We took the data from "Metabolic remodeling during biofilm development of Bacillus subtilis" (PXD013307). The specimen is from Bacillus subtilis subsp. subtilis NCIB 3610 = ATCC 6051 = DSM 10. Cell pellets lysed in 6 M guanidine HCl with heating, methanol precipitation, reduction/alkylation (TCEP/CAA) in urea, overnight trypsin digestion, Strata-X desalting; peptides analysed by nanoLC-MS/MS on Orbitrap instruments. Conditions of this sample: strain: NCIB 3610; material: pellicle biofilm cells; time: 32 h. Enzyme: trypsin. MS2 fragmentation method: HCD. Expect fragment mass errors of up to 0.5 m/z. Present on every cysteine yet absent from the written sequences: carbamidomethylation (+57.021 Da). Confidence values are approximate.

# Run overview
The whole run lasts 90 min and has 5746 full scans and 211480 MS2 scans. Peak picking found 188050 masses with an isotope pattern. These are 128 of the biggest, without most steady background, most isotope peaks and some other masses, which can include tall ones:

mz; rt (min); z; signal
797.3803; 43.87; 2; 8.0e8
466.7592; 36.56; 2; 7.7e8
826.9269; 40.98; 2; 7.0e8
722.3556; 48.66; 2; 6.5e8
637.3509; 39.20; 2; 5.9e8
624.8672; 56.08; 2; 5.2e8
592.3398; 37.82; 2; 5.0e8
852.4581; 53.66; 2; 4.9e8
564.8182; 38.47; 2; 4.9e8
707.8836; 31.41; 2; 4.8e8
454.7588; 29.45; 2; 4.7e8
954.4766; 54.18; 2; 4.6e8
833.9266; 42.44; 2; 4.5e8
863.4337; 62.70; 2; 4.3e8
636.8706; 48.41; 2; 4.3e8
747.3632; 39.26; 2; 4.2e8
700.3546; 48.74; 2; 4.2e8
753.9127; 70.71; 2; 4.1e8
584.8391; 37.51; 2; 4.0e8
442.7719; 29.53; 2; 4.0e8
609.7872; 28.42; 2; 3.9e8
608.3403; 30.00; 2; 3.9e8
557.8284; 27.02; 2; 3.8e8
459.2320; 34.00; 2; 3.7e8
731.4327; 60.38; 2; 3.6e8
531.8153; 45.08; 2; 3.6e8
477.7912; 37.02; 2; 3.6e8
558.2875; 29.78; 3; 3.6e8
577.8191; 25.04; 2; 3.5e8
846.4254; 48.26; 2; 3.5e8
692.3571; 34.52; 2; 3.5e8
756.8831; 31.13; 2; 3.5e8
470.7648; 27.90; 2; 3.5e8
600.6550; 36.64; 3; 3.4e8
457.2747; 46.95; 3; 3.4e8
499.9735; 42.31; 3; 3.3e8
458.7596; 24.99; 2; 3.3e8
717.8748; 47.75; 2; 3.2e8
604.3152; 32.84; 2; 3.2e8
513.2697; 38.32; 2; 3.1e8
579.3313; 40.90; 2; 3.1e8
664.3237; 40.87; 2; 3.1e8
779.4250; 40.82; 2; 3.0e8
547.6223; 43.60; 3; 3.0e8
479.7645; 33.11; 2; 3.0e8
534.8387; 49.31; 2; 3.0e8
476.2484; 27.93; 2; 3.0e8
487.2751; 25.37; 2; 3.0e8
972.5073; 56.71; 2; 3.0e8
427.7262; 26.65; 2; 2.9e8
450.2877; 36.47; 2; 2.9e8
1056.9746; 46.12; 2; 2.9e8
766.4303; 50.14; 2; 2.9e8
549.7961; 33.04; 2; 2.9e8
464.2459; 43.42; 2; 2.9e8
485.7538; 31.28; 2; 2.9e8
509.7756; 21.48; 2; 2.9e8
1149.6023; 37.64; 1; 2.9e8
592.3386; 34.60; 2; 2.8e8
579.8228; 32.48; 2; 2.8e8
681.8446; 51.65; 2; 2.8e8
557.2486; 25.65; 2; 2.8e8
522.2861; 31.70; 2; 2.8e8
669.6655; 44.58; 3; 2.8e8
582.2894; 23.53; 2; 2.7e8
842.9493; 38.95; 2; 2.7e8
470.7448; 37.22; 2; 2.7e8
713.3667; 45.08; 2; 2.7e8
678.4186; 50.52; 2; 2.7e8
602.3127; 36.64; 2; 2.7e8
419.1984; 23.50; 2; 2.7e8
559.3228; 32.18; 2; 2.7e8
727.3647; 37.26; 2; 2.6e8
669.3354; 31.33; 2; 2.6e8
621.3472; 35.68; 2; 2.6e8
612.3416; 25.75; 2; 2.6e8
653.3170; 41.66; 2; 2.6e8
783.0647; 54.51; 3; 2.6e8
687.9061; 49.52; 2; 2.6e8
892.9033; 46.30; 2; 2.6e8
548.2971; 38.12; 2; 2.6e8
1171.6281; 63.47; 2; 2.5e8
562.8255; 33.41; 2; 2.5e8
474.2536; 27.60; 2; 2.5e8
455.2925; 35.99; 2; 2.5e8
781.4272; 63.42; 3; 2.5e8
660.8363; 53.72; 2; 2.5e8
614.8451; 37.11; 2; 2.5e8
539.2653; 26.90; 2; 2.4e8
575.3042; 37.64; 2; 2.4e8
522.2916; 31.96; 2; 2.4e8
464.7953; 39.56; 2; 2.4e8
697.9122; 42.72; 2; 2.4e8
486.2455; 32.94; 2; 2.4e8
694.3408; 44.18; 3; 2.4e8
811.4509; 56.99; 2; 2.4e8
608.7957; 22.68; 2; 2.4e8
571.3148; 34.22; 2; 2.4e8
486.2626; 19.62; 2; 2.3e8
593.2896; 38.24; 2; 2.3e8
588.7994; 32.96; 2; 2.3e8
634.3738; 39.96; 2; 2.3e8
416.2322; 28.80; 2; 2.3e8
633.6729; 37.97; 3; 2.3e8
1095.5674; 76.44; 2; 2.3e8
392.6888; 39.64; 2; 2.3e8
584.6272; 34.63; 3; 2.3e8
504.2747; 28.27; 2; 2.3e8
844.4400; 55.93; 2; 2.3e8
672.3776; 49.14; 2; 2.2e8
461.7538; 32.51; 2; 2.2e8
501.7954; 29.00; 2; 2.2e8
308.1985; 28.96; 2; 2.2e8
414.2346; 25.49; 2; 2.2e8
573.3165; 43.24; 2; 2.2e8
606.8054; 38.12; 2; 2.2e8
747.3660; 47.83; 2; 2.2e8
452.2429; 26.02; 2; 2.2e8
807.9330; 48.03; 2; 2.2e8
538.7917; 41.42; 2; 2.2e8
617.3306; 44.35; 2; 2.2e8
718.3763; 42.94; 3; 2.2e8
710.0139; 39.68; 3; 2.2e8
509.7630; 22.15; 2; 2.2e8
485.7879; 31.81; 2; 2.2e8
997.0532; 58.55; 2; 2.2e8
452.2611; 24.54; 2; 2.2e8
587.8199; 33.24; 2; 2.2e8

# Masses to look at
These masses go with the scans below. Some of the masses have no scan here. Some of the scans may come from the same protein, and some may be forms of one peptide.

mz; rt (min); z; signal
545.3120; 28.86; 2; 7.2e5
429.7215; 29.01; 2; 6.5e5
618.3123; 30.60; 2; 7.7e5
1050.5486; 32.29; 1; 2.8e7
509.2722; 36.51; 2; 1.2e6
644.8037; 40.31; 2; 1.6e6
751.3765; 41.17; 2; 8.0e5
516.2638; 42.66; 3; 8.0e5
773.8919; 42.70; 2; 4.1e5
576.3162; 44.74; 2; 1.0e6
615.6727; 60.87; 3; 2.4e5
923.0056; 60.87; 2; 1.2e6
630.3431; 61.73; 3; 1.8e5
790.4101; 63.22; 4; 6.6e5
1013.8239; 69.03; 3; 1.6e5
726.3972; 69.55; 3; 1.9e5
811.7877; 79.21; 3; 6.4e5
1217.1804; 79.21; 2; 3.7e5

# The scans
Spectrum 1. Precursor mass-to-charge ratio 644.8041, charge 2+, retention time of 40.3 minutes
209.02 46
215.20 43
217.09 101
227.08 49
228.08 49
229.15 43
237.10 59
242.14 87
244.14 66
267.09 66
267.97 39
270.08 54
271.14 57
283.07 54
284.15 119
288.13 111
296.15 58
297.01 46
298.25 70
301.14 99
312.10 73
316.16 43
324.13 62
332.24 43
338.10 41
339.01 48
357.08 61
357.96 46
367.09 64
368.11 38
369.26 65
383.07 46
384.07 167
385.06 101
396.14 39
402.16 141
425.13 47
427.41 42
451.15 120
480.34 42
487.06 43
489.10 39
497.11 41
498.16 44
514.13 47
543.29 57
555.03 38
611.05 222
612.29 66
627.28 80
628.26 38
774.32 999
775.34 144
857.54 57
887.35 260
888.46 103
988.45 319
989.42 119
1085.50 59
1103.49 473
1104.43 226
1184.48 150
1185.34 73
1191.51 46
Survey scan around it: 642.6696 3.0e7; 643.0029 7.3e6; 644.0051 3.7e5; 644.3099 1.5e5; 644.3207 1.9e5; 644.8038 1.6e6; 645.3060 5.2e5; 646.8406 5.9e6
Peptide call: NADTIYCYLR
Confidence: 0.99
Source protein: Uncharacterized membrane protein YobI (yobI, O34784)
Marked peaks: y_2 +LR at 288.13; y_3 +Y at 451.15; y_5 +YC at 774.32; y_6 +I at 887.35; y_7 +T at 988.45; y_8 +D at 1103.49; b_3 +NAD at 301.14; b_4 +T at 402.16; y_2-H2O at 270.08; y_2-NH3 at 271.14; y_8-H2O at 1085.50; b_3-H2O at 283.07; b_3-NH3 at 284.15; b_4-H2O at 384.07; b_5-H2O at 497.11; b_5-NH3 at 498.16; y_5 13C at 775.34; y_6 13C at 888.46; y_7 13C at 989.42; y_8 13C at 1104.43

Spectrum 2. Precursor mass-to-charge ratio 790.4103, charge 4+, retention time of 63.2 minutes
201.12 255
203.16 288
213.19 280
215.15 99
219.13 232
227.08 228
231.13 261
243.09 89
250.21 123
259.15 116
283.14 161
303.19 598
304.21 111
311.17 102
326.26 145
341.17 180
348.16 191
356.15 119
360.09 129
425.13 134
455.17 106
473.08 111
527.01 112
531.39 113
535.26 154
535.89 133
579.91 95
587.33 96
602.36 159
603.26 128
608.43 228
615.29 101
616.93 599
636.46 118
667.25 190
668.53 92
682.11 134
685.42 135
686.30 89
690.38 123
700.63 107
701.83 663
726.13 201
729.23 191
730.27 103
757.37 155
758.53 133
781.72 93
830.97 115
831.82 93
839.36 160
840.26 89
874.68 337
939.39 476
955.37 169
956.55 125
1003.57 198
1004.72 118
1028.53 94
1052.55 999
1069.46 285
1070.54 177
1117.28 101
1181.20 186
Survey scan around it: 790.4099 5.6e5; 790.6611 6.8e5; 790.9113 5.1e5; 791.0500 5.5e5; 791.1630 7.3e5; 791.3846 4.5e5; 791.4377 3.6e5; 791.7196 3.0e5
Peptide call: VLLTEEIEEPEESFLELLNREDLDKR
Confidence: 0.99
Source protein: Uncharacterized membrane protein YobI (yobI, O34784)
Marked peaks: y_2 +KR at 303.19; y_4 +LD at 531.39; y_9²⁺ at 579.91; y_10²⁺ +L at 636.46; y_13²⁺ +FLE at 830.97; y_14²⁺ +S at 874.68; y_15²⁺ +E at 939.39; y_16²⁺ +E at 1003.57; y_17³⁺ +P at 701.83; y_19²⁺ +EE at 1181.20; b_2 +VL at 213.19; b_3 +L at 326.26; b_6 +TEE at 685.42; y_6-H2O or y_12²⁺ at 757.37; y_8-NH3 or a_9 at 1028.53

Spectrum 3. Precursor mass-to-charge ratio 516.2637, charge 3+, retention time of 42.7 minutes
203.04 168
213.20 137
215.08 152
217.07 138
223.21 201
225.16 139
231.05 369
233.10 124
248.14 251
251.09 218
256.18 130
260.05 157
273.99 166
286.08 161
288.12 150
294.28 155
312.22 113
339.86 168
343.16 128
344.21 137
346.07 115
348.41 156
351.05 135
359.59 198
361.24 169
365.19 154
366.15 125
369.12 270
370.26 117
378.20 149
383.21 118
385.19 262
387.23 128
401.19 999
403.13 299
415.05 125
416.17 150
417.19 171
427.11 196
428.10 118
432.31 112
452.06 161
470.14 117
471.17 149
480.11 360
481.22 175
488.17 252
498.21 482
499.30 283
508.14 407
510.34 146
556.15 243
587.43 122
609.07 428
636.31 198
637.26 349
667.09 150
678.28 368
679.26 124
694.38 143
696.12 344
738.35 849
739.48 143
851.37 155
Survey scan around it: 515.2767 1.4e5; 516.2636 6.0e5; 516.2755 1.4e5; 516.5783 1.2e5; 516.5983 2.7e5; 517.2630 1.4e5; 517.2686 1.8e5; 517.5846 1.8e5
Peptide call: HIDNESITEFLTK
Confidence: 0.99
Source protein: Uncharacterized membrane protein YobI (yobI, O34784)
Marked peaks: y_2 +TK at 248.14; y_3 +L at 361.24; y_4 +F at 508.14; y_5 +E at 637.26; y_6 +T at 738.35; y_7 +I at 851.37; b_2 +HI at 251.09; b_4 +DN at 480.11; b_5 +E at 609.07; b_6 +S at 696.12; y_3-H2O at 343.16; b_2-H2O at 233.10; parent-H2O³⁺ at 510.34; y_6 13C at 739.48

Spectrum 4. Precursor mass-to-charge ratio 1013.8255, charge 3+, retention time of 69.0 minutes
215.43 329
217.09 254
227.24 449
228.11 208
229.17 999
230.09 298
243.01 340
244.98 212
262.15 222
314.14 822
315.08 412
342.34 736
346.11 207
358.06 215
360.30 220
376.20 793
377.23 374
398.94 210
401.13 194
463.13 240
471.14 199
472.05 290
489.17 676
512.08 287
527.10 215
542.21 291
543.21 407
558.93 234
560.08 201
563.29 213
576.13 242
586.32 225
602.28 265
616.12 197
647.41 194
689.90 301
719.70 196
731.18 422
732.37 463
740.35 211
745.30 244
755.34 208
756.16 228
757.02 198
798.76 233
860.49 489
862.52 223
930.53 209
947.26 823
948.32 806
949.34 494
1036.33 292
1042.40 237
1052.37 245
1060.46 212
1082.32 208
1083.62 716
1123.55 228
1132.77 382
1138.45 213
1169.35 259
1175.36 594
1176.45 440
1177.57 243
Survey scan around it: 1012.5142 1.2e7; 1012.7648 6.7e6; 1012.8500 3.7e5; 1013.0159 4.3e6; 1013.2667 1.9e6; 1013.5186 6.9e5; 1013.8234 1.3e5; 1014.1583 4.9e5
Peptide call: NNIEAFDDKFDEAILEDISEEIINSR
Confidence: 0.99
Source protein: Uncharacterized membrane protein YobI (yobI, O34784)
Marked peaks: y_2 +SR at 262.15; y_3 +N at 376.20; y_4 +I at 489.17; y_5 +I at 602.28; y_6 +E at 731.18; y_7 +E at 860.49; y_8 +S at 947.26; y_9 +I at 1060.46; y_10 +D at 1175.36; b_2 +NN at 229.17; b_3 +I at 342.34; b_4 +E at 471.14; b_5 +A at 542.21; b_12²⁺ at 719.70; b_13²⁺ +A at 755.34; y_3-H2O at 358.06; a_3 at 314.14; y_10 13C at 1176.45

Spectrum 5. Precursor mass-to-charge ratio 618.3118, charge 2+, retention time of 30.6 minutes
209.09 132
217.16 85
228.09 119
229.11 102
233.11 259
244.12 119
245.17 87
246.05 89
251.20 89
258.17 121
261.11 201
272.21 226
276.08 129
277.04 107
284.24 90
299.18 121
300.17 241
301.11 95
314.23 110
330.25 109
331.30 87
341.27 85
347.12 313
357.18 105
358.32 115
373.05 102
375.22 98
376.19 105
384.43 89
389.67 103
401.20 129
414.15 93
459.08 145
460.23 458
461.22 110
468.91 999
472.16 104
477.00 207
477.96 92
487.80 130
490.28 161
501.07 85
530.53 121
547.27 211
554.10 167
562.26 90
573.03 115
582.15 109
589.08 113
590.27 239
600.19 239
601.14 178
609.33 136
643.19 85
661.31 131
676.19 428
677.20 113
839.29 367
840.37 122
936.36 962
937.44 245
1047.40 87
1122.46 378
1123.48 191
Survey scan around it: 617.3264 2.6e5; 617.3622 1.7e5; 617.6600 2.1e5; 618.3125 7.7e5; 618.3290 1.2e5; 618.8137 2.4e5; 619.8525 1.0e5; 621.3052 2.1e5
Peptide call: IGEPYSEIAEK
Confidence: 0.99
Source protein: Uncharacterized membrane protein YobI (yobI, O34784)
Marked peaks: y_2 +EK at 276.08; y_3 +A at 347.12; y_4 +I at 460.23; y_6 +SE at 676.19; y_7 +Y at 839.29; y_8 +P at 936.36; y_8²⁺ at 468.91; y_10 +GE at 1122.46; b_3 +IGE at 300.17; y_9-H2O at 1047.40; parent-H2O²⁺ at 609.33; y_4 13C at 461.22; y_6 13C at 677.20; y_7 13C at 840.37; y_8 13C at 937.44; y_10 13C at 1123.48

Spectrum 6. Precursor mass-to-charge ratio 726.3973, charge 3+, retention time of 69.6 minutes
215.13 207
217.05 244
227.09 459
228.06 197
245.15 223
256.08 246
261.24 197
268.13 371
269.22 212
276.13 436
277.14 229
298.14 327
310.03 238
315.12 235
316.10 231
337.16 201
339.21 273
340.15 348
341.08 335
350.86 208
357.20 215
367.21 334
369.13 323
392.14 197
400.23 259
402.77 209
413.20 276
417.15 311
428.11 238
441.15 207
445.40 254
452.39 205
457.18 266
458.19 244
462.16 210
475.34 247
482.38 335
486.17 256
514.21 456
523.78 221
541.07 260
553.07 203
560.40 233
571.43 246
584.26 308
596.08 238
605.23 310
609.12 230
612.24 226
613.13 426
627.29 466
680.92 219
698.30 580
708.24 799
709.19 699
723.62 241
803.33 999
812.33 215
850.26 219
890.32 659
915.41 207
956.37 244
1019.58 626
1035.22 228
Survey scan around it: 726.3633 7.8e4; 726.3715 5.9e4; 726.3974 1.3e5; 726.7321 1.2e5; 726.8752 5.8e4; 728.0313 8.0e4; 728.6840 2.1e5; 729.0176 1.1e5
Peptide call: ITNELLTFLLESPTTLDTR
Confidence: 0.90
Source protein: Uncharacterized membrane protein YobI (yobI, O34784)
Marked peaks: y_2 +TR at 276.13; y_5 +TLD at 605.23; y_7 +PT at 803.33; y_8 +S at 890.32; b_2 +IT at 215.13; y_4-H2O at 486.17; b_4-NH3 at 441.15; b_8-NH3 at 915.41; b_9-H2O²⁺ at 514.21

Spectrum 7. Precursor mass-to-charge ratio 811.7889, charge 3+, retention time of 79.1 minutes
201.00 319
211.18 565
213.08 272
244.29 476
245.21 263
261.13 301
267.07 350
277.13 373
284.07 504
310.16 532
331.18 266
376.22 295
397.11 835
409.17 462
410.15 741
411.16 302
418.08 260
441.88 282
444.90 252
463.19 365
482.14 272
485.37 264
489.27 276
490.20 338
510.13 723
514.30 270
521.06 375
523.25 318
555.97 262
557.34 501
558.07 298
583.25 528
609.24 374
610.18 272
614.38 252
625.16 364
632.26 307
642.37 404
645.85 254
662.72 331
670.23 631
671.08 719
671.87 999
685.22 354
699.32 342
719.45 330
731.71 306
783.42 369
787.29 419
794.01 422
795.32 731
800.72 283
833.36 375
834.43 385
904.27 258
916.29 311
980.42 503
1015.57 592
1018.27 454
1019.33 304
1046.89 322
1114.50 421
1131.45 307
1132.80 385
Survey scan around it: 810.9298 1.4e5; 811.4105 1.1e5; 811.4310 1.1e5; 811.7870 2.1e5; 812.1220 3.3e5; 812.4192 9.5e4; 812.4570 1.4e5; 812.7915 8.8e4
Peptide call: FFDFIIPVIPIINASNSGDILK
Confidence: 0.99
Source protein: Uncharacterized membrane protein YobI (yobI, O34784)
Marked peaks: y_6 at 632.26; y_8 +SN at 833.36; y_9 +A at 904.27; y_11 +IN at 1131.45; y_13²⁺ +PI at 671.87; b_3 +FFD at 410.15; b_5 +FI at 670.23; b_6 +I at 783.42; b_14²⁺ at 800.72; a_2 at 267.07

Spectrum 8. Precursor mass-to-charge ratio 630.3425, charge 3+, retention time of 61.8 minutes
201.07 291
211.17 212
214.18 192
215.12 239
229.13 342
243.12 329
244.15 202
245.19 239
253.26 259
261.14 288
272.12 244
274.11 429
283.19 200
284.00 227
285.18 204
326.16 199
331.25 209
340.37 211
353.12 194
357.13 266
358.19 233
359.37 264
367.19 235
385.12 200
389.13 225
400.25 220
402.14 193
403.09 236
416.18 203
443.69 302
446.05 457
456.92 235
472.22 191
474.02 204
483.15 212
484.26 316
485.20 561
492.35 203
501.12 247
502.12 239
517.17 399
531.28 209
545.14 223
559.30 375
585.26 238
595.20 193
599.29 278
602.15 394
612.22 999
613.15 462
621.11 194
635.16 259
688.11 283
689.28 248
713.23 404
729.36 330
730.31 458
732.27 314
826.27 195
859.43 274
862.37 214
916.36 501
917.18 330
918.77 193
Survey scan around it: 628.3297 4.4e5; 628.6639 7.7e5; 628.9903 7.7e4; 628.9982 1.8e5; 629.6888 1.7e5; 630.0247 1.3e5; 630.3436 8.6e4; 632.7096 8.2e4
Peptide call: KMPDFLIAFLNNPVNR
Confidence: 0.99
Source protein: Uncharacterized membrane protein YobI (yobI, O34784)
Marked peaks: y_4 at 485.20; y_5 +N at 599.29; y_6 +N at 713.23; y_7 +L at 826.27; b_3 +KMP at 357.13; b_4 +D at 472.22; b_6 +FL at 732.27; b_8 +IA at 916.36; b_5-NH3 at 602.15; y_4²⁺ or b_2-NH3 at 243.12; b_8 13C at 917.18

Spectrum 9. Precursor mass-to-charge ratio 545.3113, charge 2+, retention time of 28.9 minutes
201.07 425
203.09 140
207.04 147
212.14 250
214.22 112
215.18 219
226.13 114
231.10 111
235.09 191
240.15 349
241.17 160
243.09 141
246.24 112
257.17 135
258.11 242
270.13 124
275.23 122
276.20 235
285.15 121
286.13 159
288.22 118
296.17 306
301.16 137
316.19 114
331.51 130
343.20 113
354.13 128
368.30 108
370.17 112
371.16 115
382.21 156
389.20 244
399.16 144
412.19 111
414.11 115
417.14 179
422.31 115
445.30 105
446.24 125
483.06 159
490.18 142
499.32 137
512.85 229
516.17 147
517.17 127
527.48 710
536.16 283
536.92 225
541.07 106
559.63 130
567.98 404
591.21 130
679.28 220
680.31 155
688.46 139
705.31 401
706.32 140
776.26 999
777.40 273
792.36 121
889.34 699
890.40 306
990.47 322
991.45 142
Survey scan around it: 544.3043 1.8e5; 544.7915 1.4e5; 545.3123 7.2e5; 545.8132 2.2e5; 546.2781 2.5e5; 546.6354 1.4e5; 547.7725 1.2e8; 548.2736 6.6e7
Peptide call: VTIANTTLEK
Confidence: 0.99
Source protein: Uncharacterized membrane protein YobI (yobI, O34784)
Marked peaks: y_2 +EK at 276.20; y_3 +L at 389.20; y_4 +T at 490.18; y_5 +T at 591.21; y_6 +N at 705.31; y_7 +A at 776.26; y_8 +I at 889.34; y_8²⁺ at 445.30; y_9 +T at 990.47; b_2 +VT at 201.07; b_5 +IAN at 499.32; y_2-H2O at 258.11; y_3-H2O at 371.16; a_3 at 286.13; b_3-H2O or y_5²⁺ at 296.17; parent-H2O²⁺ at 536.16; y_6 13C at 706.32; y_7 13C at 777.40; y_8 13C at 890.40; y_9 13C at 991.45

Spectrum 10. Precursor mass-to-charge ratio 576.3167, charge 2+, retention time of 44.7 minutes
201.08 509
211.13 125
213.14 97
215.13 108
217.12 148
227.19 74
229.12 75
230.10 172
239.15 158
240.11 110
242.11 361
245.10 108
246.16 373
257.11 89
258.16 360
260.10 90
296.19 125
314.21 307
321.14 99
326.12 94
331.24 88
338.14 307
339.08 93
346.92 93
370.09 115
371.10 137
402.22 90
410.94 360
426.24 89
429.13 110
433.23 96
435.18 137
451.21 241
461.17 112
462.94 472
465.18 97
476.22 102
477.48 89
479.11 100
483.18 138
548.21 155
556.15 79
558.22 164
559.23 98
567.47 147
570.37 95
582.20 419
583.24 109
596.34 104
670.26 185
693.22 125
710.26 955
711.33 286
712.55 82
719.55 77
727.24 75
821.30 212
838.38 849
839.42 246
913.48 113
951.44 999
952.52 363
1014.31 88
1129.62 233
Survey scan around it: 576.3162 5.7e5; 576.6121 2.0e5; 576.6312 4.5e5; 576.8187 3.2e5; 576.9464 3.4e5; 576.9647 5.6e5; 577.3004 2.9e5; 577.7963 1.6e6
Peptide call: SILQQMIYR
Confidence: 0.99
Source protein: Uncharacterized membrane protein YobI (yobI, O34784)
Marked peaks: y_2 +YR at 338.14; y_3 +I at 451.21; y_4 +M at 582.20; y_5 +Q at 710.26; y_6 +Q at 838.38; y_7 +L at 951.44; y_7²⁺ at 476.22; b_2 +SI at 201.08; b_3 +L at 314.21; b_5 +QQ at 570.37; y_2-NH3 at 321.14; y_3-H2O at 433.23; b_3-H2O at 296.19; parent-H2O²⁺ at 567.47; y_4 13C at 583.24; y_5 13C at 711.33; y_6 13C at 839.42; y_7 13C at 952.52

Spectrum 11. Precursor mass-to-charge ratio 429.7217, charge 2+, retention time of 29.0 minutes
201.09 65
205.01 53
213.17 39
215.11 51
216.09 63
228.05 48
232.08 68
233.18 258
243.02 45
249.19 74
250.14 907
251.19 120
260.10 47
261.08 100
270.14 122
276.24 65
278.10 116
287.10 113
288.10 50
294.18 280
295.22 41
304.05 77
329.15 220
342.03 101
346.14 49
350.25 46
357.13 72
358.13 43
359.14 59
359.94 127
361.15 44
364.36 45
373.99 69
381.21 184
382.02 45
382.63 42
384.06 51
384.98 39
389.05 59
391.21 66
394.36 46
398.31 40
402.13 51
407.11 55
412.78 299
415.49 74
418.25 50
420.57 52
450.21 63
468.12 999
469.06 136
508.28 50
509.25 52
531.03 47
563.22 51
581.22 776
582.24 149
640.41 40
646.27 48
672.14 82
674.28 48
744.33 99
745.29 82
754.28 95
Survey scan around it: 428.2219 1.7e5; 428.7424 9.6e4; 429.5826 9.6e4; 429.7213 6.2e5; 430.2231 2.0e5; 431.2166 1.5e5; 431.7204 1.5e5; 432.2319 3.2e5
Peptide call: NYISSFK
Confidence: 0.98
Source protein: Uncharacterized membrane protein YobI (yobI, O34784)
Marked peaks: y_2 +FK at 294.18; y_3 +S at 381.21; y_4 +S at 468.12; y_5 +I at 581.22; y_6 +Y at 744.33; b_2 +NY at 278.10; b_3 +I at 391.21; b_2-H2O at 260.10; b_2-NH3 at 261.08; a_2 at 250.14; y_3 13C at 382.02; y_4 13C at 469.06; y_5 13C at 582.24

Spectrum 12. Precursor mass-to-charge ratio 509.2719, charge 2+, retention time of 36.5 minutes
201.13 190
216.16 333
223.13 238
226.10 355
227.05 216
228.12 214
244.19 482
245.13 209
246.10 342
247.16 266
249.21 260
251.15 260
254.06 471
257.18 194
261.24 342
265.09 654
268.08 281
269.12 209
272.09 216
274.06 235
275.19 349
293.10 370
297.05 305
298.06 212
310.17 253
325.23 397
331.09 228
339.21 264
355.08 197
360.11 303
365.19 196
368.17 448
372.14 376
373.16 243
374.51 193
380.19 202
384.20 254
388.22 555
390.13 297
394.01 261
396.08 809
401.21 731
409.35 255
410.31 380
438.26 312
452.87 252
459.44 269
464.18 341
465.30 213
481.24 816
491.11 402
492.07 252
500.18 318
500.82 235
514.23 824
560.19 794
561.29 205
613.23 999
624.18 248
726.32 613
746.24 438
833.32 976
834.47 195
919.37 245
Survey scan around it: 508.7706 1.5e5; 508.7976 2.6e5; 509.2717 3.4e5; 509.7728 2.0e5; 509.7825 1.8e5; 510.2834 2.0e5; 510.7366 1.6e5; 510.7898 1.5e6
Peptide call: ALSWGLENK
Confidence: 0.75
Source protein: Uncharacterized membrane protein YobI (yobI, O34784), if the peptide is right
Marked peaks: y_2 +NK at 261.24; y_3 +E at 390.13; y_5 +GL at 560.19; y_6 +W at 746.24; y_7 +S at 833.32; b_3 +ALS at 272.09; b_3-H2O at 254.06; a_3 at 244.19; parent-H2O²⁺ at 500.18; y_5 13C at 561.29; y_7 13C at 834.47

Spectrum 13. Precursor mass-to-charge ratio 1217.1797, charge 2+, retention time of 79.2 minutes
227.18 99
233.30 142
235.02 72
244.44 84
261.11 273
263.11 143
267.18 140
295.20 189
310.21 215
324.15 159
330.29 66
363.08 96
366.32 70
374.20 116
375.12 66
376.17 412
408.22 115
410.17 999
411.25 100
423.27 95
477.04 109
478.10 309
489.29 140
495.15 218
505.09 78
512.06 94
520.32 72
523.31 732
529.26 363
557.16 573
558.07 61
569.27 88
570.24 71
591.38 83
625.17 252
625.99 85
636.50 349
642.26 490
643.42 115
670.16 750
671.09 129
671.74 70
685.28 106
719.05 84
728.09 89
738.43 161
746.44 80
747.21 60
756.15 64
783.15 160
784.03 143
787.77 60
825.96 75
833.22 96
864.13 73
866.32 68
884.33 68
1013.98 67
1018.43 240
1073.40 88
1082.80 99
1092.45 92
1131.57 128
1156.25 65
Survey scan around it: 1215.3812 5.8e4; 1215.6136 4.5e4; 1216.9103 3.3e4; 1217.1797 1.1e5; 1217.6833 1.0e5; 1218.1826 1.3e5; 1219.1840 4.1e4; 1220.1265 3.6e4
The same neutral mass as scan 7, at another charge and at about the same time. Recurring here: scan 7's b_3, b_5, b_6, y_8 and y_11.
Peptide call: FFDFIIPVIPIINASNSGDILK
Confidence: 0.99
Source protein: Uncharacterized membrane protein YobI (yobI, O34784)
Marked peaks: y_7 at 746.44; y_8 +S at 833.22; y_10 +NA at 1018.43; y_11 +I at 1131.57; y_14²⁺ +IPI at 728.09; y_16²⁺ +PV at 825.96; b_2 +FF at 295.20; b_3 +D at 410.17; b_4 +F at 557.16; b_5 +I at 670.16; b_6 +I at 783.15; b_9 +PVI at 1092.45; a_2 at 267.18; a_4 at 529.26; a_5 at 642.26; b_3 13C at 411.25; b_4 13C at 558.07; b_5 13C at 671.09

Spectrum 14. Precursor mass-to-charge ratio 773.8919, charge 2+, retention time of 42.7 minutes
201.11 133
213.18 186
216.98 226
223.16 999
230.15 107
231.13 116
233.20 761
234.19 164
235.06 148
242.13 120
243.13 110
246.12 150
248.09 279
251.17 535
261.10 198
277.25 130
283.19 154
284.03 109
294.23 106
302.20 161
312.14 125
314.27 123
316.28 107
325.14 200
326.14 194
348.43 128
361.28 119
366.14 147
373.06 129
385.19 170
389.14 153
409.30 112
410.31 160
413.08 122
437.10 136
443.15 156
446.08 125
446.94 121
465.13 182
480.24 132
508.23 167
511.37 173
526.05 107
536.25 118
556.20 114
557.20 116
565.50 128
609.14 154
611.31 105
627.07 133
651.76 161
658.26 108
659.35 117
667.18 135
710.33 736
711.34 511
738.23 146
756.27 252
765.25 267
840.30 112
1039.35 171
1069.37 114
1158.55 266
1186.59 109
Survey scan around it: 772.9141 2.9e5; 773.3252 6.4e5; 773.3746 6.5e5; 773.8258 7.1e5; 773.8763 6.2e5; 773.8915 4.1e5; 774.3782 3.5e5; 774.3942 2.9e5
The same neutral mass as scan 3, in a different charge state and at about the same time. Recurring here: that scan's b_2, b_4, b_5, y_2, y_3, y_4 and y_6.
Peptide call: HIDNESITEFLTK
Confidence: 0.99
Source protein: Uncharacterized membrane protein YobI (yobI, O34784)
Marked peaks: y_2 +TK at 248.09; y_3 +L at 361.28; y_4 +F at 508.23; y_6 +TE at 738.23; b_2 +HI at 251.17; b_3 +D at 366.14; b_4 +N at 480.24; b_5 +E at 609.14; b_9 at 1039.35; b_10 +F at 1186.59; b_2-H2O at 233.20; a_2 at 223.16

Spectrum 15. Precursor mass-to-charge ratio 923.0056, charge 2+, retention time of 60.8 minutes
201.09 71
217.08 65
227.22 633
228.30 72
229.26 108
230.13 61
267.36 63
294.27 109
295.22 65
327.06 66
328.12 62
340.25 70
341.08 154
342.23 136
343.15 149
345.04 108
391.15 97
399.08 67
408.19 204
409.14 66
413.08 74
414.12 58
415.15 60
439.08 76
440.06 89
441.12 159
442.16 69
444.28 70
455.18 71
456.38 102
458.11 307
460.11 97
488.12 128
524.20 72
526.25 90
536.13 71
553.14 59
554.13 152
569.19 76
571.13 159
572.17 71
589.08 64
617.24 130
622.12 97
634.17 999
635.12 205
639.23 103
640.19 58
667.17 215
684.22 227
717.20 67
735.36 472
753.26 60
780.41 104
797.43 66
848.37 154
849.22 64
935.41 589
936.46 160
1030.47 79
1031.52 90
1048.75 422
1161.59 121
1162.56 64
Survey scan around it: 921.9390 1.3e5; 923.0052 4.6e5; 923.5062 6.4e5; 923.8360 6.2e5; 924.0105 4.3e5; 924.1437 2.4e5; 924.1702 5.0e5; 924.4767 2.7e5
Peptide call: LLIDNDLLSLTPENFK
Confidence: 0.99
Source protein: Uncharacterized membrane protein YobI (yobI, O34784)
Marked peaks: y_2 +FK at 294.27; y_3 +N at 408.19; y_5 +PE at 634.17; y_6 +T at 735.36; y_7 +L at 848.37; y_8 +S at 935.41; y_9 +L at 1048.75; y_10 +L at 1161.59; y_13²⁺ +DND at 753.26; b_2 +LL at 227.22; b_3 +I at 340.25; b_4 +D at 455.18; b_5 +N at 569.19; b_6 +D at 684.22; b_7 +L at 797.43; y_3-NH3 at 391.15; y_5-NH3 at 617.24; y_6-H2O at 717.20; y_9-H2O at 1030.47; y_9-NH3 at 1031.52; b_6-NH3 at 667.17; b_7-NH3 at 780.41; y_3 13C at 409.14; y_5 13C at 635.12; y_7 13C at 849.22; y_8 13C at 936.46; y_10 13C at 1162.56

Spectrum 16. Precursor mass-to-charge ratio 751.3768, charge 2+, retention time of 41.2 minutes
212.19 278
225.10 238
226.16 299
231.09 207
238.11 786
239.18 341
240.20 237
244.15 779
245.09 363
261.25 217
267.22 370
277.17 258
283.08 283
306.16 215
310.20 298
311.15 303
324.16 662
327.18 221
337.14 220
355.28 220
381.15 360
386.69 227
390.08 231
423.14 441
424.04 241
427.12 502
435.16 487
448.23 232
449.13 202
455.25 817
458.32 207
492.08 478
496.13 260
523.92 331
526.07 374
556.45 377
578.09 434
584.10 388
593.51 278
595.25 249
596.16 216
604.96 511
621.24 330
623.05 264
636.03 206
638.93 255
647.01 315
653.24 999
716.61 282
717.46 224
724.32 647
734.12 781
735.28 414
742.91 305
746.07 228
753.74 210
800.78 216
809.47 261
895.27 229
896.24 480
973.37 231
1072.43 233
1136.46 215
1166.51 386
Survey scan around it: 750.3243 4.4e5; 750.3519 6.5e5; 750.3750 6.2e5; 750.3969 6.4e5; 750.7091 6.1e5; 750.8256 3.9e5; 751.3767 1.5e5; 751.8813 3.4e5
Peptide call: no reliable match

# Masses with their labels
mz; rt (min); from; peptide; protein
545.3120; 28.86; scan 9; VTIANTTLEK; yobI
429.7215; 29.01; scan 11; NYISSFK; yobI
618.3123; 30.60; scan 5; IGEPYSEIAEK; yobI
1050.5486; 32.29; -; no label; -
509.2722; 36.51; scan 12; ALSWGLENK (uncertain); yobI, if the peptide is right
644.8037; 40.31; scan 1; NADTIYCYLR; yobI
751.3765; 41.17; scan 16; no label; -
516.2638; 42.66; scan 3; HIDNESITEFLTK; yobI
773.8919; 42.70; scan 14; HIDNESITEFLTK; yobI
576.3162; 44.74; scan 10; SILQQMIYR; yobI
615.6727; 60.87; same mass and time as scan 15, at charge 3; LLIDNDLLSLTPENFK; yobI
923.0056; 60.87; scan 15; LLIDNDLLSLTPENFK; yobI
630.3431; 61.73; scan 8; KMPDFLIAFLNNPVNR; yobI
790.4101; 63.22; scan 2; VLLTEEIEEPEESFLELLNREDLDKR; yobI
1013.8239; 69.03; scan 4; NNIEAFDDKFDEAILEDISEEIINSR; yobI
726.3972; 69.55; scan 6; ITNELLTFLLESPTTLDTR; yobI
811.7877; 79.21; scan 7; FFDFIIPVIPIINASNSGDILK; yobI
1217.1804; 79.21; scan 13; FFDFIIPVIPIINASNSGDILK; yobI

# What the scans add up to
- Scans 1, 2, 3, 4, 5, 6, 7, 8, 9, 10, 11, 13, 14 and 15: 12 peptides of Uncharacterized membrane protein YobI (yobI, O34784). These scans cover residues 110-118, 218-227, 316-337, 500-509, 857-882, 932-947, 953-978, 1010-1025, 1108-1126, 1136-1159 and 1182-1188 of its 1201 residues. Scan 12 may belong here too.